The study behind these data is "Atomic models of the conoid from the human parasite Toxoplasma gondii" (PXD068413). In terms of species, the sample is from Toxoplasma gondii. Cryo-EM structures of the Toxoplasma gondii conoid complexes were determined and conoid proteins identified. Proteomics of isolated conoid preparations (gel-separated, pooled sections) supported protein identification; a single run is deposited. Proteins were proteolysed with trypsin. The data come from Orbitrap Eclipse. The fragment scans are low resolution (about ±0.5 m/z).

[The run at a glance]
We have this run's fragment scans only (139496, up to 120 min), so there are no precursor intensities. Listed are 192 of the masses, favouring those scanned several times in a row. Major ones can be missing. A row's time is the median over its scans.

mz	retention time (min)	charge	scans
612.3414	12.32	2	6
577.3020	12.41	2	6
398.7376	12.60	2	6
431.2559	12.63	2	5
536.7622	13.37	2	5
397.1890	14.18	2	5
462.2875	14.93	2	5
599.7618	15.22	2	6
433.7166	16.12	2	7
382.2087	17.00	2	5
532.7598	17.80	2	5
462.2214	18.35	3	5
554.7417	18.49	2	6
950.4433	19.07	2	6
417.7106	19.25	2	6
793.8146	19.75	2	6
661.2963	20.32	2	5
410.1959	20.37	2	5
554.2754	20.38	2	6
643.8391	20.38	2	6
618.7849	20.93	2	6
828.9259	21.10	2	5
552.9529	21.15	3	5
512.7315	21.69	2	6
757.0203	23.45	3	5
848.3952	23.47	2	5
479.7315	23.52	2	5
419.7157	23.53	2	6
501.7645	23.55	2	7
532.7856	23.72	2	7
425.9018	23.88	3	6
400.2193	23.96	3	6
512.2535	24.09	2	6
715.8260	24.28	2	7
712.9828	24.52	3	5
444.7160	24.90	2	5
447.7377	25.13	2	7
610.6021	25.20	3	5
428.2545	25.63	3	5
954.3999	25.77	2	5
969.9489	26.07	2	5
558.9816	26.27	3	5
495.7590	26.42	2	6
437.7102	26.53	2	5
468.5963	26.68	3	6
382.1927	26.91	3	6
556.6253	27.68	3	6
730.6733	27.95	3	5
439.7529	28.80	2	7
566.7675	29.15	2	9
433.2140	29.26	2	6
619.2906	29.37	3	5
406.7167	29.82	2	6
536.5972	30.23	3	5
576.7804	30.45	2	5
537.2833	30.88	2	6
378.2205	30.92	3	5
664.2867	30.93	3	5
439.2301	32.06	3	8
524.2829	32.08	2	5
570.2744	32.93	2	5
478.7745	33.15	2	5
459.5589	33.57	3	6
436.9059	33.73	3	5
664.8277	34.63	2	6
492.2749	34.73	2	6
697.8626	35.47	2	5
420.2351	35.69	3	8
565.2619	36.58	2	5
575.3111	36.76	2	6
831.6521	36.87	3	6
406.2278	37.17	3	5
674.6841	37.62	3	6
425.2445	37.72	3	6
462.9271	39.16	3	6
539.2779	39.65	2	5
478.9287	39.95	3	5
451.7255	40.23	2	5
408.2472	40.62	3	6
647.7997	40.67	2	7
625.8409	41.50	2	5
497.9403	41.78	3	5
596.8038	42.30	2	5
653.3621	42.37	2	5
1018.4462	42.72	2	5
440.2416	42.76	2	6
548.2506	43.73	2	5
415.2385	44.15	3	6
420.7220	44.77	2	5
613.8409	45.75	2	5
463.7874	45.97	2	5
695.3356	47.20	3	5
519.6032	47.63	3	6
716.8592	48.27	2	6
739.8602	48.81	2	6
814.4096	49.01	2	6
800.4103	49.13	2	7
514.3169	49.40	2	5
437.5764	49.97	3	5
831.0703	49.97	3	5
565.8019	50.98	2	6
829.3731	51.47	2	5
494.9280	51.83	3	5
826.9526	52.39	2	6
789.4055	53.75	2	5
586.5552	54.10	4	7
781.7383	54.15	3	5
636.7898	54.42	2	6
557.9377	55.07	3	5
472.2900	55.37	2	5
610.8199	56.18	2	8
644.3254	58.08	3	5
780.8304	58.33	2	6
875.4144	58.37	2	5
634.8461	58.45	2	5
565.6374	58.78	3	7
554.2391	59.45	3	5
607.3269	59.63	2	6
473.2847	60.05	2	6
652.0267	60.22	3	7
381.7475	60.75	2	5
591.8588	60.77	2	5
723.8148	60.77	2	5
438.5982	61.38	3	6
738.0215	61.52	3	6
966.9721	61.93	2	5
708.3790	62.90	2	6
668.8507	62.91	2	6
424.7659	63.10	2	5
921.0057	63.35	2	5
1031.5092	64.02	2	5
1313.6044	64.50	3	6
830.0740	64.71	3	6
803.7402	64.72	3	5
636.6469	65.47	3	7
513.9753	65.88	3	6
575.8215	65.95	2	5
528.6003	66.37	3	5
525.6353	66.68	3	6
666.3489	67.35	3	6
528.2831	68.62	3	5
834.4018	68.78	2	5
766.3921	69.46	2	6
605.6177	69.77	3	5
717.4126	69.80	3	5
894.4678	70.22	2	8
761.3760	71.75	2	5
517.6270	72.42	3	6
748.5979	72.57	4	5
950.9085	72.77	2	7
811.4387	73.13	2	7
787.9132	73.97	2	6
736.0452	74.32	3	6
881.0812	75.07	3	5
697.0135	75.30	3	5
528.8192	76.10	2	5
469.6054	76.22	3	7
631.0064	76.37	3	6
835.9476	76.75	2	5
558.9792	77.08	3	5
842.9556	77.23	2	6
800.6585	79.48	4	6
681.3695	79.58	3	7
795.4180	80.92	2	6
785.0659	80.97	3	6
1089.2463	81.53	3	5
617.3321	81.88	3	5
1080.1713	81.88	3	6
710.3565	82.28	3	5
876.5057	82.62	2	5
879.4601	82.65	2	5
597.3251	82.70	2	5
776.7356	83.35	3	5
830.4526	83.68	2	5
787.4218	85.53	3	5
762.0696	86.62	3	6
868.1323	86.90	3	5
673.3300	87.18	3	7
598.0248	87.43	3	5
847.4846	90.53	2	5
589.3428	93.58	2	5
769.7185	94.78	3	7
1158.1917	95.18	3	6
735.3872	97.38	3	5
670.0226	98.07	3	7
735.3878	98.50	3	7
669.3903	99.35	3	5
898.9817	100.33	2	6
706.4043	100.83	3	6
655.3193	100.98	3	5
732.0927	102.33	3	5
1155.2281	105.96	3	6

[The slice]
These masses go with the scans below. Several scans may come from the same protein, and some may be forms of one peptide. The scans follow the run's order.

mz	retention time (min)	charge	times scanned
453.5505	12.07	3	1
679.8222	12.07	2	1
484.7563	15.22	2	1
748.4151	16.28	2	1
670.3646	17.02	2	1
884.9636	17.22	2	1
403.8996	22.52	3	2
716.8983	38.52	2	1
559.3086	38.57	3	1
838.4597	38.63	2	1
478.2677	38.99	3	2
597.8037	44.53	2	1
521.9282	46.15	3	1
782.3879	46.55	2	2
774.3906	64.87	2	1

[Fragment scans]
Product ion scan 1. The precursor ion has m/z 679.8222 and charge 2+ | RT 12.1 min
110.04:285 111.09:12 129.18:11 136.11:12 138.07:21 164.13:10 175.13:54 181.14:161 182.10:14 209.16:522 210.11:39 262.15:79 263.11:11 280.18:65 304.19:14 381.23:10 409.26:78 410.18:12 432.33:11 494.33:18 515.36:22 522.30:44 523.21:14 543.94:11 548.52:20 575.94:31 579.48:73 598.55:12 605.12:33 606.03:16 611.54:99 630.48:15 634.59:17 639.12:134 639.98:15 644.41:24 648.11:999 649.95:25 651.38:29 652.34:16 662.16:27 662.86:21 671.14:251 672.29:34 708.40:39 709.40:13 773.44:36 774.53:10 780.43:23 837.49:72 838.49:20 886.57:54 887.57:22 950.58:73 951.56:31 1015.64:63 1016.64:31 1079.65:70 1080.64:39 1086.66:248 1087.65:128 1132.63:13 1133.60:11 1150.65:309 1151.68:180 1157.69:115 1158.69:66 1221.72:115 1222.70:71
Peak labels: 175.13 = y1; 432.33 = y3; 579.48 = y4; 708.40 = y5; 837.49 = y6; 950.58 = y7; 1079.65 = y8; 1150.65 = y9; 575.94 = y9^2; 1221.72 = y10; 611.54 = y10^2; 209.16 = b2; 280.18 = b3; 409.26 = b4; 522.30 = b5; 651.38 = b6; 780.43 = b7; 262.15 = b3-H2O; 181.14 = a2; 671.14 = precursor-H2O^2; 410.18 = b4 isotope; 523.21 = b5 isotope; 652.34 = b6 isotope; 709.40 = y5 isotope; 838.49 = y6 isotope; 951.56 = y7 isotope; 1080.64 = y8 isotope; 1151.68 = y9 isotope; 1222.70 = y10 isotope
Potential peptides:
- HAAELEEM[Oxidation]KER: 99%
Source protein: Uncharacterized protein (TGRH88_028020, A0A7J6K6Q1)

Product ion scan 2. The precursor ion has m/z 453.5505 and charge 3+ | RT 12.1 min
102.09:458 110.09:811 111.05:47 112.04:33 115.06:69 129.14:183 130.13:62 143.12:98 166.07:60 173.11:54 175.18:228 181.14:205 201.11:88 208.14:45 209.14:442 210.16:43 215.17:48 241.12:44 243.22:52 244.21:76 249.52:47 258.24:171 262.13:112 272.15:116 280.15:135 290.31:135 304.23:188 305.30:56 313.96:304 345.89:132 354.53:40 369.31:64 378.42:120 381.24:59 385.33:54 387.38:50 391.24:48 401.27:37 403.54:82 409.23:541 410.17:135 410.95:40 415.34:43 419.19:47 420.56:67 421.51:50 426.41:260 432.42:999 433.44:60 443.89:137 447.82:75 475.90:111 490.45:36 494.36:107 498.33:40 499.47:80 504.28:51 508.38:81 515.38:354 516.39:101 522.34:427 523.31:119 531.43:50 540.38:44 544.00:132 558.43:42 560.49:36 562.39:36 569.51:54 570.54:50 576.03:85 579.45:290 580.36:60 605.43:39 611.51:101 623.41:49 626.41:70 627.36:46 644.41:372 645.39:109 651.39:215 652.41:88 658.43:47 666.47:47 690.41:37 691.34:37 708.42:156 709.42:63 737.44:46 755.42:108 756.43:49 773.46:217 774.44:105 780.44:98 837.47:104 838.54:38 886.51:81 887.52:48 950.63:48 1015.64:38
The same neutral mass as scan 1, in a different charge state and at about the same time. The peaks in common include that scan's y1, y3, y4, y5, y6, y7, y9^2 and y10^2.
Peak labels: 175.18 = y1; 304.23 = y2; 432.42 = y3; 579.45 = y4; 290.31 = y4^2; 708.42 = y5; 837.47 = y6; 950.63 = y7; 475.90 = y7^2; 540.38 = y8^2; 576.03 = y9^2; 611.51 = y10^2; 209.14 = b2; 409.23 = b4; 522.34 = b5; 651.39 = b6; 780.44 = b7; 415.34 = y3-NH3; 690.41 = y5-H2O; 345.89 = y5-H2O^2; 504.28 = b5-H2O; 181.14 = a2; 262.13 = b3-H2O or b5^2; 280.15 = b3 or y6^3; 110.09 = imm(H); 410.17 = b4 isotope; 433.44 = y3 isotope; 523.31 = b5 isotope; 580.36 = y4 isotope; 652.41 = b6 isotope; 709.42 = y5 isotope; 838.54 = y6 isotope
Potential peptides:
- HAAELEEM[Oxidation]KER: 99%
Source protein: Uncharacterized protein (TGRH88_028020, A0A7J6K6Q1)

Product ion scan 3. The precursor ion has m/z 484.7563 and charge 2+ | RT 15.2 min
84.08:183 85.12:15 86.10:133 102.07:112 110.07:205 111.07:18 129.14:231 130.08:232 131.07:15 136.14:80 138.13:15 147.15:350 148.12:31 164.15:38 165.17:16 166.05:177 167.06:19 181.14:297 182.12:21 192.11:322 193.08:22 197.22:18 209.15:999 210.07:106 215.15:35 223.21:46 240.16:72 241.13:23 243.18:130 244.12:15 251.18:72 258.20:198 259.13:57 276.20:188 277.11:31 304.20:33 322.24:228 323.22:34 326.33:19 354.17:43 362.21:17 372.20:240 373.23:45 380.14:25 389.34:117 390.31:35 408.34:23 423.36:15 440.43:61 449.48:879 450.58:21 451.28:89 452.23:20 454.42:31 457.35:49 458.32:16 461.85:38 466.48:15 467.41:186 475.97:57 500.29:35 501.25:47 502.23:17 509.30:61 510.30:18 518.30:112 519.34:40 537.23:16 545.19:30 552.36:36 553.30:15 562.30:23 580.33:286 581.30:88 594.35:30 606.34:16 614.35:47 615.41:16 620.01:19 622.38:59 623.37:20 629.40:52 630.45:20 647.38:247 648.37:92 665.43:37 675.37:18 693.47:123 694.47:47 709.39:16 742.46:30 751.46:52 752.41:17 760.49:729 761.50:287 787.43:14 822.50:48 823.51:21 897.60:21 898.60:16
Peak labels: 147.15 = y1; 276.20 = y2; 389.34 = y3; 518.30 = y4; 647.38 = y5; 760.49 = y6; 897.60 = y7; 449.48 = y7^2; 209.15 = b2; 322.24 = b3; 451.28 = b4; 580.33 = b5; 693.47 = b6; 822.50 = b7; 129.14 = y1-H2O; 258.20 = y2-H2O; 500.29 = y4-H2O; 629.40 = y5-H2O; 742.46 = y6-H2O; 304.20 = b3-H2O; 562.30 = b5-H2O; 181.14 = a2; 552.36 = a5; 665.43 = a6; 86.10 = imm(L/I); 110.07 = imm(H); 390.31 = y3 isotope; 452.23 = b4 isotope; 519.34 = y4 isotope; 581.30 = b5 isotope; 648.37 = y5 isotope; 694.47 = b6 isotope; 761.50 = y6 isotope; 823.51 = b7 isotope; 898.60 = y7 isotope
Potential peptides:
- AHLEEIEK: 99%
Source protein: Uncharacterized protein (TGRH88_028020, A0A7J6K6Q1)

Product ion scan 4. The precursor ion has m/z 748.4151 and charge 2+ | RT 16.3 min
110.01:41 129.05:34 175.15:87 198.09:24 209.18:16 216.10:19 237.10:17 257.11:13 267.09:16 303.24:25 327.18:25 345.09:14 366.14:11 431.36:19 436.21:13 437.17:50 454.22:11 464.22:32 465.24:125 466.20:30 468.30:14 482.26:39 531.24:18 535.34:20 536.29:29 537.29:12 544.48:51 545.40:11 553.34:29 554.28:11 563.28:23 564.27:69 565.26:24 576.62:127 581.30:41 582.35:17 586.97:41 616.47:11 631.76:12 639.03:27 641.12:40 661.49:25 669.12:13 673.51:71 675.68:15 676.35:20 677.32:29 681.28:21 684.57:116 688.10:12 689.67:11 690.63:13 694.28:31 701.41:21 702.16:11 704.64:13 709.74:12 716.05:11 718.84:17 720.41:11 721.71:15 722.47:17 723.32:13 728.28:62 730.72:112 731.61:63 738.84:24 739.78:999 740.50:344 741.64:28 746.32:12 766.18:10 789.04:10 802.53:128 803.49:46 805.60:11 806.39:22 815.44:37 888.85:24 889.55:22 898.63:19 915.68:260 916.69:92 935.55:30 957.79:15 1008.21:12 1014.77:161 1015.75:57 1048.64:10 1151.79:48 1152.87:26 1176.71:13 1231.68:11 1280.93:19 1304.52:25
Peak labels: 175.15 = y1; 303.24 = y2; 544.48 = y4; 673.51 = y5; 802.53 = y6; 915.68 = y7; 1014.77 = y8; 1151.79 = y9; 576.62 = y9^2; 641.12 = y10^2; 684.57 = y11^2; 482.26 = b4; 581.30 = b5; 694.28 = b6; 198.09 = b2-H2O; 327.18 = b3-H2O; 464.22 = b4-H2O; 465.24 = b4-NH3; 563.28 = b5-H2O; 564.27 = b5-NH3; 676.35 = b6-H2O; 677.32 = b6-NH3; 806.39 = b7-NH3; 935.55 = b8-NH3; 553.34 = a5; 739.78 = precursor-H2O^2; 110.01 = imm(H); 466.20 = b4-NH3 isotope; 545.40 = y4 isotope; 565.26 = b5-NH3 isotope; 582.35 = b5 isotope; 803.49 = y6 isotope; 916.69 = y7 isotope; 1015.75 = y8 isotope; 1152.87 = y9 isotope
Potential peptides:
- QSEHVIEELKKR: 99%
Source protein: Uncharacterized protein (TGRH88_028020, A0A7J6K6Q1)

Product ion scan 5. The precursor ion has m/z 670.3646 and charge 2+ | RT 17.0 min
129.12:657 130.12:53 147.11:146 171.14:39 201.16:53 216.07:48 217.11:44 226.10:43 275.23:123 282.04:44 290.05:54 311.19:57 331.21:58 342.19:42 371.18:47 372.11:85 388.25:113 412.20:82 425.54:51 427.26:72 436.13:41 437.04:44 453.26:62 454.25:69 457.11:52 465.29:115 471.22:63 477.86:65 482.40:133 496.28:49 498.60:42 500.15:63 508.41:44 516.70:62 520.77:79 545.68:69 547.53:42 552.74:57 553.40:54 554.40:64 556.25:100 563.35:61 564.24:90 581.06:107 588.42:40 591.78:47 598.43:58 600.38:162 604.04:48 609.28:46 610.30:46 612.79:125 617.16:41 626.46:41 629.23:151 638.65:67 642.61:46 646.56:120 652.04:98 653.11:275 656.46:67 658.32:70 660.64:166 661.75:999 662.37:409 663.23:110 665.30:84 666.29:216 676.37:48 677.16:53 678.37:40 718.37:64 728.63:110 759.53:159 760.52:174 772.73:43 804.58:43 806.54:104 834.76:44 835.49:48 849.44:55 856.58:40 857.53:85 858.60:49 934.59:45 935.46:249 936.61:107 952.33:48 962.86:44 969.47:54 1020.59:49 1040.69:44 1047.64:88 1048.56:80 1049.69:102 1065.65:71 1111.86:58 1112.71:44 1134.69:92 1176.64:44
Compared with scan 4, the neutral mass is about 156.10 Da lighter. The peaks in common include scan 4's b4 and b5. Shifted by that mass: that scan's y2 to 147.11 (y1 here), y4 to 388.25 (y3 here), y6 to 646.56 (y5 here), y7 to 759.53 (y6 here).
Peak labels: 147.11 = y1; 275.23 = y2; 388.25 = y3; 646.56 = y5; 759.53 = y6; 216.07 = b2; 482.40 = b4; 581.06 = b5; 412.20 = b7^2; 952.33 = b8; 1065.65 = b9; 129.12 = y1-H2O; 465.29 = b4-NH3; 564.24 = b5-NH3; 676.37 = b6-H2O; 806.54 = b7-NH3; 934.59 = b8-H2O; 935.46 = b8-NH3; 1047.64 = b9-H2O; 1176.64 = b10-NH3; 454.25 = a4; 661.75 = precursor-H2O^2; 936.61 = b8-NH3 isotope
Potential peptides:
- QSEHVIEELKK: 99%
Source protein: Uncharacterized protein (TGRH88_028020, A0A7J6K6Q1)

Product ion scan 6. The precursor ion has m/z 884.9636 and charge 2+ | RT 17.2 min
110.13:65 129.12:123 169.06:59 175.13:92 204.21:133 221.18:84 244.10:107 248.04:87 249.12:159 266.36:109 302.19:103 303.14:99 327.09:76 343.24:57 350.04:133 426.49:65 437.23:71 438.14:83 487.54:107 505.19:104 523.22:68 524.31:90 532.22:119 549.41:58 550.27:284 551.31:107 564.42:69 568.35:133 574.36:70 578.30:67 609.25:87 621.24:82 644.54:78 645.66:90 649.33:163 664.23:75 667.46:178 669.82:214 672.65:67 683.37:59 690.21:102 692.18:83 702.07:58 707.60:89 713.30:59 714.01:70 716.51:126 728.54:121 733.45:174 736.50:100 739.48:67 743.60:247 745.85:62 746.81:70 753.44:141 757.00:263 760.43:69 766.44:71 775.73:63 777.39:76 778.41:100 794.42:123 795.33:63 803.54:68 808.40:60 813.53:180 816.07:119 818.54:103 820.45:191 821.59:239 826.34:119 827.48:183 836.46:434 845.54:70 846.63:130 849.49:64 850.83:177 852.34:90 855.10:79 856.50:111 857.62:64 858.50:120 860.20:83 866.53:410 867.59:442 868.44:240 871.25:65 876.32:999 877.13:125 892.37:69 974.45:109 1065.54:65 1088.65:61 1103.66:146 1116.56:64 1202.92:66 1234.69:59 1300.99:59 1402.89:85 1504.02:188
Peak labels: 204.21 = y2; 733.45 = y7; 846.63 = y8; 1103.66 = y10; 1402.89 = y13; 702.07 = y13^2; 438.14 = b4; 129.12 = y1-H2O; 716.51 = y7-NH3; 249.12 = b2-NH3; 549.41 = b5-H2O; 550.27 = b5-NH3; 649.33 = b6-NH3; 777.39 = b7-H2O; 778.41 = b7-NH3; 1234.69 = b11-NH3; 876.32 = precursor-H2O^2; 110.13 = imm(H); 551.31 = b5-NH3 isotope
Potential peptides:
- QHTAEVEKLSQSQVGK: 99%
Source protein: Uncharacterized protein (TGRH88_028020, A0A7J6K6Q1)

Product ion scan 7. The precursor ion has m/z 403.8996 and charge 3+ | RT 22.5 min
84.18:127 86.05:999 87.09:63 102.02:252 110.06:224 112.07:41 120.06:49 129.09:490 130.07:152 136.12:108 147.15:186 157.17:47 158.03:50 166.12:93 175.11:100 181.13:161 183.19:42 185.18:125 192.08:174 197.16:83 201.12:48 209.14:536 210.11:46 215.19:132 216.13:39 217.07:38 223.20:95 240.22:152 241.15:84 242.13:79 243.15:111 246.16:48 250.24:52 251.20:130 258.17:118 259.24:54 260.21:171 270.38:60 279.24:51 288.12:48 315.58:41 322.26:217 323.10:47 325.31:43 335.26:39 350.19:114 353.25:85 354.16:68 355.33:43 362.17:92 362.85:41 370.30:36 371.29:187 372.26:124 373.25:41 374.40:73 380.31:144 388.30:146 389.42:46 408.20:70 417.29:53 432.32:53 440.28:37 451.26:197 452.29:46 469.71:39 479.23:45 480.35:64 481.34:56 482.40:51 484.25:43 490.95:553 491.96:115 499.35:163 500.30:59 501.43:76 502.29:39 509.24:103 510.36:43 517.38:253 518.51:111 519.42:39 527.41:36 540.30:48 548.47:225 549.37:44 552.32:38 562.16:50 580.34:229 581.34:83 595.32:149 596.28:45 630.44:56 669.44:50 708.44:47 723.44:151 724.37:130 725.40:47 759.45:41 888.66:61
Relative to scan 3, this peptide measures about 241.18 Da heavier. The peaks in common include scan 3's b2, b3, b4, b5 and y1. Shifted by that mass: scan 3's y2 to 517.38 (y4 here), y3 to 630.44 (y5 here), y4 to 759.45 (y6 here).
Peak labels: 147.15 = y1; 260.21 = y2; 388.30 = y3; 517.38 = y4; 630.44 = y5; 759.45 = y6; 501.43 = y8^2; 209.14 = b2; 322.26 = b3; 451.26 = b4; 580.34 = b5; 129.09 = y1-H2O; 370.30 = y3-H2O; 499.35 = y4-H2O; 181.13 = a2; 371.29 = y3-NH3 or y6-H2O^2; 380.31 = y6^2 or y9^3; 86.05 = imm(L/I); 110.06 = imm(H); 389.42 = y3 isotope; 452.29 = b4 isotope; 518.51 = y4 isotope; 581.34 = b5 isotope
Potential peptides:
- AHLEEIEKLK: 99%
Source protein: Uncharacterized protein (TGRH88_028020, A0A7J6K6Q1)

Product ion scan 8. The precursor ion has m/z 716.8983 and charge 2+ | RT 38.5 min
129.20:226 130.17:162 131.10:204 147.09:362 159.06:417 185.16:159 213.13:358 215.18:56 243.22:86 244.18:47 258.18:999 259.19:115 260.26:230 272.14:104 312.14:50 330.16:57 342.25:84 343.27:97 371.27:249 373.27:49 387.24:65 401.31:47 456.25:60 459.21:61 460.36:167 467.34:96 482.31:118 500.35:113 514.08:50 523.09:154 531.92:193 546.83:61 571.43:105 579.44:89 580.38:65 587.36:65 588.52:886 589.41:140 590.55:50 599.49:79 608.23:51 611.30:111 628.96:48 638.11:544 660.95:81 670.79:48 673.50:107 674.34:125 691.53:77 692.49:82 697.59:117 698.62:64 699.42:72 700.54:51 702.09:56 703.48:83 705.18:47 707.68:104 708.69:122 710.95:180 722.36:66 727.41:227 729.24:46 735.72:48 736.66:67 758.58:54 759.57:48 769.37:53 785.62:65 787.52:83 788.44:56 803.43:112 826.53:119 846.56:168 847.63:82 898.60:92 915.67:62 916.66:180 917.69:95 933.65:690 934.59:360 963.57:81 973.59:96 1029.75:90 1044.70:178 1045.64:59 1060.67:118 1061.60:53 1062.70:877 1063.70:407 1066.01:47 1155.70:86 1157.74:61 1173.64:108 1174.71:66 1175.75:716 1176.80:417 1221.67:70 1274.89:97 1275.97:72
Peak labels: 147.09 = y1; 260.26 = y2; 373.27 = y3; 460.36 = y4; 589.41 = y5; 846.56 = y7; 933.65 = y8; 467.34 = y8^2; 1062.70 = y9; 531.92 = y9^2; 1175.75 = y10; 588.52 = y10^2; 1274.89 = y11; 638.11 = y11^2; 673.50 = y12^2; 159.06 = b2; 258.18 = b3; 371.27 = b4; 500.35 = b5; 587.36 = b6; 973.59 = b9; 1060.67 = b10; 1173.64 = b11; 129.20 = y1-H2O; 243.22 = y2-NH3; 571.43 = y5-H2O; 915.67 = y8-H2O; 1157.74 = y10-H2O; 482.31 = b5-H2O; 826.53 = b8-H2O; 1155.70 = b11-H2O; 131.10 = a2; 343.27 = a4; 590.55 = y5 isotope; 847.63 = y7 isotope; 934.59 = y8 isotope; 1061.60 = b10 isotope; 1063.70 = y9 isotope; 1174.71 = b11 isotope; 1176.80 = y10 isotope; 1275.97 = y11 isotope
Potential peptides:
- SAVLESEKESLLK: 99%
Source protein: Uncharacterized protein (TGRH88_028020, A0A7J6K6Q1)

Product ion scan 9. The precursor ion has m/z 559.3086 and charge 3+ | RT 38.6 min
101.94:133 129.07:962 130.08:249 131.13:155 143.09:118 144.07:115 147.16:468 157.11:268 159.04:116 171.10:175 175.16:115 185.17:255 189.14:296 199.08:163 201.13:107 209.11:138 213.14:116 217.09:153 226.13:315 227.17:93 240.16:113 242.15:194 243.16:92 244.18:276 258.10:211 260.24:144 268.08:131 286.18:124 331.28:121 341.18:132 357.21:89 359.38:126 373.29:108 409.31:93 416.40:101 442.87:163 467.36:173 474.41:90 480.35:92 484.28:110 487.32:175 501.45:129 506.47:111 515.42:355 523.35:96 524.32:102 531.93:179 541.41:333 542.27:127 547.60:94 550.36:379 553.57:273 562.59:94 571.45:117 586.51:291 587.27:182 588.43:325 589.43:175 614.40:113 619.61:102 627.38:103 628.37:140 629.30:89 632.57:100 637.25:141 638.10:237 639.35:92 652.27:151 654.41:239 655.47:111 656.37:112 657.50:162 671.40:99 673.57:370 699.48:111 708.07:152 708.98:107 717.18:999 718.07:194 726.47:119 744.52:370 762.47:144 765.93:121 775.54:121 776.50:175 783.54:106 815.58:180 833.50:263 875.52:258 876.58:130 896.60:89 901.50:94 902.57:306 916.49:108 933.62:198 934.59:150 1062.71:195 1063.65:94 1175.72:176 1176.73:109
Compared with scan 8, the neutral mass is about 243.12 Da heavier. Recurring here: scan 8's y8, y8^2, y9, y9^2, y10, y10^2, y11^2 and y12^2. Moved by the same mass: scan 8's b3 to 501.45 (b5 here), b4 to 614.40 (b6 here).
Peak labels: 147.16 = y1; 260.24 = y2; 373.29 = y3; 933.62 = y8; 467.36 = y8^2; 1062.71 = y9; 531.93 = y9^2; 1175.72 = y10; 588.43 = y10^2; 638.10 = y11^2; 673.57 = y12^2; 717.18 = y13^2; 244.18 = b2; 331.28 = b3; 501.45 = b5; 614.40 = b6; 480.35 = b9^2; 652.27 = b12^2; 129.07 = y1-H2O; 226.13 = b2-H2O; 484.28 = b5-NH3; 553.57 = precursor-H2O^3; 934.59 = y8 isotope; 1063.65 = y9 isotope; 1176.73 = y10 isotope
Potential peptides:
- DKSAVLESEKESLLK: 99%
Source protein: Uncharacterized protein (TGRH88_028020, A0A7J6K6Q1)

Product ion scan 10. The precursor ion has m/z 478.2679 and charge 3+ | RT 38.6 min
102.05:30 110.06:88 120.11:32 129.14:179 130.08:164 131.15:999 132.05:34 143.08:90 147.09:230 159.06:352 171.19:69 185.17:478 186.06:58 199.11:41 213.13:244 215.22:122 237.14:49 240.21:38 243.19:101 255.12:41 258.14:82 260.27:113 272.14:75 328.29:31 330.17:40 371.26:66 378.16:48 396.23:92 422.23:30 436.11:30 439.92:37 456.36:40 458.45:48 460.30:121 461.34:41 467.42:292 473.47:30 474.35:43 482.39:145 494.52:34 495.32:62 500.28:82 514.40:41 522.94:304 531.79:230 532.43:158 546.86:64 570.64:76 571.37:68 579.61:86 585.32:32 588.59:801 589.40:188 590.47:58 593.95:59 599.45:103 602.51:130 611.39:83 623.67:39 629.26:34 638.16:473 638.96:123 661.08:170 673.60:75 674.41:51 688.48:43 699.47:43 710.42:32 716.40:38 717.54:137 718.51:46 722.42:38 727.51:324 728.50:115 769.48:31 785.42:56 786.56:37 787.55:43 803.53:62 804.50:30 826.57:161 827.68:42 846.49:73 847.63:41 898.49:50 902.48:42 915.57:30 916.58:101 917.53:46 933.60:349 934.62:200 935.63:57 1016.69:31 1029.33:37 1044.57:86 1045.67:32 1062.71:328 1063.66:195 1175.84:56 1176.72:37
The same neutral mass as scan 8, in a different charge state and at about the same time. Recurring here: that scan's y8, y8^2, y9, y9^2, y10, y10^2, y11^2 and y12^2.
Peak labels: 147.09 = y1; 260.27 = y2; 460.30 = y4; 717.54 = y6; 846.49 = y7; 933.60 = y8; 467.42 = y8^2; 1062.71 = y9; 531.79 = y9^2; 1175.84 = y10; 588.59 = y10^2; 638.16 = y11^2; 673.60 = y12^2; 159.06 = b2; 258.14 = b3; 371.26 = b4; 500.28 = b5; 716.40 = b7; 129.14 = y1-H2O; 243.19 = y2-NH3; 571.37 = y5-H2O; 916.58 = y8-NH3; 1044.57 = y9-H2O; 579.61 = y10-H2O^2; 482.39 = b5-H2O; 826.57 = b8-H2O; 131.15 = a2; 461.34 = y4 isotope; 718.51 = y6 isotope; 827.68 = b8-H2O isotope; 847.63 = y7 isotope; 917.53 = y8-NH3 isotope; 934.62 = y8 isotope; 1045.67 = y9-H2O isotope; 1063.66 = y9 isotope; 1176.72 = y10 isotope
Potential peptides:
- SAVLESEKESLLK: 99%
Source protein: Uncharacterized protein (TGRH88_028020, A0A7J6K6Q1)

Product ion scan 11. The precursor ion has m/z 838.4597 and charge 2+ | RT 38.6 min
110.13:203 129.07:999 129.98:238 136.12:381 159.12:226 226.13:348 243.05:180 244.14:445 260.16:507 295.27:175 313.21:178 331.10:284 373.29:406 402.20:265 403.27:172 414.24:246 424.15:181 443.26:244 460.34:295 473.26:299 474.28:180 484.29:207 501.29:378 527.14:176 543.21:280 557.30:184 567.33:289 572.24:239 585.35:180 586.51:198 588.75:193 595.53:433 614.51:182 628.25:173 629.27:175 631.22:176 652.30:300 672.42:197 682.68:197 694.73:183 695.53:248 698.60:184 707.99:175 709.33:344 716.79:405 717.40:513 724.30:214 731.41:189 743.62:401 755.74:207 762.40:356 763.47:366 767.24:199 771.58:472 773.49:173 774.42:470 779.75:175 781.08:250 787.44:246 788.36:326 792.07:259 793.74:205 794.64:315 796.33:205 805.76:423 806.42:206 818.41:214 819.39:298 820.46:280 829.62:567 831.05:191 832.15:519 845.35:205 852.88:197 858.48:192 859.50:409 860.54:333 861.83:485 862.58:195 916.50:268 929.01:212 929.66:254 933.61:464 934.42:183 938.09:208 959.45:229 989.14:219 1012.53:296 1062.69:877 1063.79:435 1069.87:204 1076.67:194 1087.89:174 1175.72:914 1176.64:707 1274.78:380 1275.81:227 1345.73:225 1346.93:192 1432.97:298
The same neutral mass as scan 9, at another charge and at about the same time. The peaks in common include that scan's b5, b6, y2, y3, y8, y9, y10 and y13^2.
Peak labels: 260.16 = y2; 373.29 = y3; 460.34 = y4; 717.40 = y6; 933.61 = y8; 1062.69 = y9; 1175.72 = y10; 1274.78 = y11; 1345.73 = y12; 1432.97 = y13; 716.79 = y13^2; 781.08 = y14^2; 244.14 = b2; 331.10 = b3; 402.20 = b4; 501.29 = b5; 614.51 = b6; 959.45 = b9; 129.07 = y1-H2O; 916.50 = y8-NH3; 226.13 = b2-H2O; 313.21 = b3-H2O; 484.29 = b5-NH3; 473.26 = a5; 829.62 = precursor-H2O^2; 934.42 = y8 isotope; 1063.79 = y9 isotope; 1176.64 = y10 isotope; 1275.81 = y11 isotope; 1346.93 = y12 isotope
Potential peptides:
- DKSAVLESEKESLLK: 99%
Source protein: Uncharacterized protein (TGRH88_028020, A0A7J6K6Q1)

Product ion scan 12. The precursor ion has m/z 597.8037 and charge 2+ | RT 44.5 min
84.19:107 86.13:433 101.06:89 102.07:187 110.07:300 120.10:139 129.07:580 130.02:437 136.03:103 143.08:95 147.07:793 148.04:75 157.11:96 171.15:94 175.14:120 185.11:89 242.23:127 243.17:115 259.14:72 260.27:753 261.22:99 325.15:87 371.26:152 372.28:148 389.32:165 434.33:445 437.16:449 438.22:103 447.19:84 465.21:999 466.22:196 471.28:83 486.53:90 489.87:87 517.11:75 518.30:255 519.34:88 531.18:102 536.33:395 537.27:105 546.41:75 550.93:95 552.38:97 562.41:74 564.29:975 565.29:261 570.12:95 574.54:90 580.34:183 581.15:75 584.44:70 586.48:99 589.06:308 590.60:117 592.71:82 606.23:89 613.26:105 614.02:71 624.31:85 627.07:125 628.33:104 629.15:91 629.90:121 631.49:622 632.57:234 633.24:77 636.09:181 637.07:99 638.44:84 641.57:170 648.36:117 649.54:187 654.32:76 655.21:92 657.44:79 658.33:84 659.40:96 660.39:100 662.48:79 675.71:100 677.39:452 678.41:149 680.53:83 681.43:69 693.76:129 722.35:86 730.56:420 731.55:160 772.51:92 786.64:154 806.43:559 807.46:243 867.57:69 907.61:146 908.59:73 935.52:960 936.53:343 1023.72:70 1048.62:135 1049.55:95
Peak labels: 147.07 = y1; 260.27 = y2; 389.32 = y3; 518.30 = y4; 631.49 = y5; 730.56 = y6; 867.57 = y7; 434.33 = y7^2; 465.21 = b4; 564.29 = b5; 677.39 = b6; 806.43 = b7; 935.52 = b8; 1048.62 = b9; 129.07 = y1-H2O; 242.23 = y2-H2O; 371.26 = y3-H2O; 447.19 = b4-H2O; 546.41 = b5-H2O; 659.40 = b6-H2O; 660.39 = b6-NH3; 84.19 = a1; 171.15 = a2; 589.06 = precursor-H2O^2; 86.13 = imm(L/I); 110.07 = imm(H); 466.22 = b4 isotope; 519.34 = y4 isotope; 565.29 = b5 isotope; 632.57 = y5 isotope; 678.41 = b6 isotope; 731.55 = y6 isotope; 807.46 = b7 isotope; 936.53 = b8 isotope; 1049.55 = b9 isotope
Potential peptides:
- [Gln->pyro-Glu]-QSEHVIEELK: 99%
Source protein: Uncharacterized protein (TGRH88_028020, A0A7J6K6Q1)

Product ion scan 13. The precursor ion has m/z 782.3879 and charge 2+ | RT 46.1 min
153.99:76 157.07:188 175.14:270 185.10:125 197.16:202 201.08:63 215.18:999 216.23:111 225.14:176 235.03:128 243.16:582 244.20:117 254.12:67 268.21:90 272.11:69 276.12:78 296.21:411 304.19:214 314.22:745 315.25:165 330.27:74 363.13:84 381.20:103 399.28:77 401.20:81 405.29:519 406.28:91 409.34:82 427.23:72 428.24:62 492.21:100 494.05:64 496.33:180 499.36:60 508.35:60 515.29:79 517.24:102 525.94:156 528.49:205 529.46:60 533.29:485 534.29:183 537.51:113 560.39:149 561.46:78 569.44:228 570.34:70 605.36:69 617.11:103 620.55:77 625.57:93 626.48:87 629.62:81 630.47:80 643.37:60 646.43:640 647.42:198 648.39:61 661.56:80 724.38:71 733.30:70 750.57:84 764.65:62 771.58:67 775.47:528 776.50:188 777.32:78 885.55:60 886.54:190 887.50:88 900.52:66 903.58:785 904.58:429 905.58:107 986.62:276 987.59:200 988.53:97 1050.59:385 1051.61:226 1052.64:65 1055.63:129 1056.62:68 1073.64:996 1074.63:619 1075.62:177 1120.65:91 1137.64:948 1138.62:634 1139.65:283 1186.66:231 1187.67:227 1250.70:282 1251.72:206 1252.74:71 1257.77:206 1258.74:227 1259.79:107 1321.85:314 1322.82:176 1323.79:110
Peak labels: 175.14 = y1; 304.19 = y2; 405.29 = y3; 533.29 = y4; 646.43 = y5; 775.47 = y6; 903.58 = y7; 1050.59 = y8; 525.94 = y8^2; 1137.64 = y9; 569.44 = y9^2; 1250.70 = y10; 1321.85 = y11; 243.16 = b2; 314.22 = b3; 427.23 = b4; 515.29 = y4-H2O; 885.55 = y7-H2O; 886.54 = y7-NH3; 225.14 = b2-H2O; 296.21 = b3-H2O; 409.34 = b4-H2O; 496.33 = b5-H2O; 643.37 = b6-H2O; 771.58 = b7-H2O; 900.52 = b8-H2O; 215.18 = a2; 399.28 = a4; 406.28 = y3 isotope; 534.29 = y4 isotope; 647.42 = y5 isotope; 776.50 = y6 isotope; 887.50 = y7-NH3 isotope; 904.58 = y7 isotope; 1051.61 = y8 isotope; 1138.62 = y9 isotope; 1251.72 = y10 isotope; 1322.82 = y11 isotope
Potential peptides:
- EIALSM[Oxidation]QELQTER: 99%
Source protein: Uncharacterized protein (TGRH88_028020, A0A7J6K6Q1)

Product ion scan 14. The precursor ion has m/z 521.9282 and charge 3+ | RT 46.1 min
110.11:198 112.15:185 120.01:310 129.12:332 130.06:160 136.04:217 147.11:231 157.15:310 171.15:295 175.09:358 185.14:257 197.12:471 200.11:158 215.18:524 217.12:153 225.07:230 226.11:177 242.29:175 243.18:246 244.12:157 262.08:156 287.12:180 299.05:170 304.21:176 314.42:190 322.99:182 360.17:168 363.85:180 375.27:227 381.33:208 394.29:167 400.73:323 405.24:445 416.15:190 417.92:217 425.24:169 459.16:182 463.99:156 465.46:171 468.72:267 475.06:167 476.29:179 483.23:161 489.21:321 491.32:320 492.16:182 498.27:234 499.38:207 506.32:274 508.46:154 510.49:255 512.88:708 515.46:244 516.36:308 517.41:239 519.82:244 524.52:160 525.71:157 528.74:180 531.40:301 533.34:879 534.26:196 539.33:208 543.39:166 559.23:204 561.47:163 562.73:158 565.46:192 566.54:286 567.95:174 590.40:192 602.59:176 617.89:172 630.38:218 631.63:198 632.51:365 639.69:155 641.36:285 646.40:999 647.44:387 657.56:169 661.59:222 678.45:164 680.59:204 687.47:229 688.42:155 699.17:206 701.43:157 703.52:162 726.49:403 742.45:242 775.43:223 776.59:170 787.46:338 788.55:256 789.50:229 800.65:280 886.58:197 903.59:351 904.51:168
The same neutral mass as scan 13, at another charge and at about the same time. The peaks in common include that scan's b2, y1, y2, y3, y4, y5, y6 and y7.
Peak labels: 175.09 = y1; 304.21 = y2; 405.24 = y3; 533.34 = y4; 646.40 = y5; 775.43 = y6; 903.59 = y7; 661.59 = y11^2; 243.18 = b2; 157.15 = y1-H2O; 287.12 = y2-NH3; 215.18 = a2; 534.26 = y4 isotope; 647.44 = y5 isotope; 904.51 = y7 isotope
Potential peptides:
- EIALSM[Oxidation]QELQTER: 99%
Source protein: Uncharacterized protein (TGRH88_028020, A0A7J6K6Q1)

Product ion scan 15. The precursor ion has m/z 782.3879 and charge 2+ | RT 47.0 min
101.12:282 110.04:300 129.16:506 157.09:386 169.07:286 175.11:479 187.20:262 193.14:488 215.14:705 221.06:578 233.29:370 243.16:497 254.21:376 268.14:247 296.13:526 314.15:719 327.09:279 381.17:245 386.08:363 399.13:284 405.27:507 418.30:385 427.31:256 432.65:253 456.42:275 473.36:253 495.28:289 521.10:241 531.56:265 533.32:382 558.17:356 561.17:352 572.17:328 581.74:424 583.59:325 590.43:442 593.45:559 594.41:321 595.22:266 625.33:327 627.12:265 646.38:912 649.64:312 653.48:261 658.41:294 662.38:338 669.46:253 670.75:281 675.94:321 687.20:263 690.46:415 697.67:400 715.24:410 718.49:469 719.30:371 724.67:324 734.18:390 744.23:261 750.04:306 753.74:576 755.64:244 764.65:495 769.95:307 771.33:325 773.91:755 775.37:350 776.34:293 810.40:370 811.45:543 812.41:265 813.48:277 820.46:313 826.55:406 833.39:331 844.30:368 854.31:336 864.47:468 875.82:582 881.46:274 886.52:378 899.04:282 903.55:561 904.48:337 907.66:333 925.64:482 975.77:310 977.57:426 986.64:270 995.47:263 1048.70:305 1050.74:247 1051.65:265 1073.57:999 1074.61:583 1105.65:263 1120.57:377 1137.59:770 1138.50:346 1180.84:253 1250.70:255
The same precursor as scan 13. The peaks in common include that scan's y1, y3, y4, y5, y6, y7, y9 and y10.
Peak labels: 175.11 = y1; 405.27 = y3; 533.32 = y4; 646.38 = y5; 775.37 = y6; 903.55 = y7; 1137.59 = y9; 1250.70 = y10; 243.16 = b2; 314.15 = b3; 427.31 = b4; 157.09 = y1-H2O; 215.14 = a2; 904.48 = y7 isotope; 1138.50 = y9 isotope
Potential peptides:
- EIALSM[Oxidation]QELQTER: 99%
Source protein: Uncharacterized protein (TGRH88_028020, A0A7J6K6Q1)

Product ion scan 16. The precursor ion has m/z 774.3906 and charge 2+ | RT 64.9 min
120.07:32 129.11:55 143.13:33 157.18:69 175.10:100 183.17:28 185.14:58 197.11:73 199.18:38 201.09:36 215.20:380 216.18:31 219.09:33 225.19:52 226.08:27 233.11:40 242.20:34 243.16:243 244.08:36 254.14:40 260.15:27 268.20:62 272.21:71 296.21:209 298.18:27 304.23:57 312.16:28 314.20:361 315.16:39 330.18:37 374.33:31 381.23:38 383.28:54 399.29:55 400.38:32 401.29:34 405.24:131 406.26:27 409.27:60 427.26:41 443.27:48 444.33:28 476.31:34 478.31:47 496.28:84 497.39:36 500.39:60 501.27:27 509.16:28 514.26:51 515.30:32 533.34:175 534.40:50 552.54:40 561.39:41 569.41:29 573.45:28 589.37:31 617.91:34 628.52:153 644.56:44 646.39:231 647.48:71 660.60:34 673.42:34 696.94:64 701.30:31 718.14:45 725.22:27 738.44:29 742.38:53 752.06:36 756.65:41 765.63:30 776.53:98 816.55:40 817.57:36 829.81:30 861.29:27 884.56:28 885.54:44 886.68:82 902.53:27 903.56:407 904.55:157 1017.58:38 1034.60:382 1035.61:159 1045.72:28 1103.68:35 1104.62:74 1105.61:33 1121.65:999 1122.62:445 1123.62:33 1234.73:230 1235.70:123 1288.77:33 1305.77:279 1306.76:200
Relative to scan 13, the neutral mass is about 15.99 Da lighter. The peaks in common include that scan's b3, b4, y1, y2, y3, y4, y5 and y7. Moved by the same mass: that scan's y8 to 1034.60, y9 to 1121.65, y10 to 1234.73, y11 to 1305.77.
Peak labels: 175.10 = y1; 304.23 = y2; 405.24 = y3; 533.34 = y4; 646.39 = y5; 903.56 = y7; 1034.60 = y8; 1121.65 = y9; 1234.73 = y10; 1305.77 = y11; 243.16 = b2; 314.20 = b3; 427.26 = b4; 514.26 = b5; 902.53 = b8; 157.18 = y1-H2O; 1017.58 = y8-NH3; 1104.62 = y9-NH3; 1288.77 = y11-NH3; 225.19 = b2-H2O; 296.21 = b3-H2O; 409.27 = b4-H2O; 496.28 = b5-H2O; 884.56 = b8-H2O; 215.20 = a2; 399.29 = a4; 406.26 = y3 isotope; 497.39 = b5-H2O isotope; 534.40 = y4 isotope; 647.48 = y5 isotope; 904.55 = y7 isotope; 1035.61 = y8 isotope; 1105.61 = y9-NH3 isotope; 1122.62 = y9 isotope; 1235.70 = y10 isotope; 1306.76 = y11 isotope
Potential peptides:
- EIALSMQELQTER: 99%
Source protein: Uncharacterized protein (TGRH88_028020, A0A7J6K6Q1)

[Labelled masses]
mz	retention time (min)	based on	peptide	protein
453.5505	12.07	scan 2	HAAELEEM[Oxidation]KER	Uncharacterized protein (A0A7J6K6Q1)
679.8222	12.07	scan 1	HAAELEEM[Oxidation]KER	Uncharacterized protein (A0A7J6K6Q1)
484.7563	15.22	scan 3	AHLEEIEK	Uncharacterized protein (A0A7J6K6Q1)
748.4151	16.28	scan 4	QSEHVIEELKKR	Uncharacterized protein (A0A7J6K6Q1)
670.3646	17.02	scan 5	QSEHVIEELKK	Uncharacterized protein (A0A7J6K6Q1)
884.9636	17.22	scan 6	QHTAEVEKLSQSQVGK	Uncharacterized protein (A0A7J6K6Q1)
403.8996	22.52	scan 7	AHLEEIEKLK	Uncharacterized protein (A0A7J6K6Q1)
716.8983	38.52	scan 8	SAVLESEKESLLK	Uncharacterized protein (A0A7J6K6Q1)
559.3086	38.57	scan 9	DKSAVLESEKESLLK	Uncharacterized protein (A0A7J6K6Q1)
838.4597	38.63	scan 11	DKSAVLESEKESLLK	Uncharacterized protein (A0A7J6K6Q1)
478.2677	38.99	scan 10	SAVLESEKESLLK	Uncharacterized protein (A0A7J6K6Q1)
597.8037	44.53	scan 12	[Gln->pyro-Glu]-QSEHVIEELK	Uncharacterized protein (A0A7J6K6Q1)
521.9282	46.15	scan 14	EIALSM[Oxidation]QELQTER	Uncharacterized protein (A0A7J6K6Q1)
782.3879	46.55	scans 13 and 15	EIALSM[Oxidation]QELQTER	Uncharacterized protein (A0A7J6K6Q1)
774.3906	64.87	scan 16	EIALSMQELQTER	Uncharacterized protein (A0A7J6K6Q1)

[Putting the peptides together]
- Scans 1, 2, 3, 4, 5, 6, 7, 8, 9, 10, 11, 12, 13, 14, 15 and 16: 10 peptides of Uncharacterized protein (TGRH88_028020, A0A7J6K6Q1). These scans cover residues 1690-1705, 1712-1734, 1763-1772, 1785-1797 and 1834-1848 of its 2595 residues.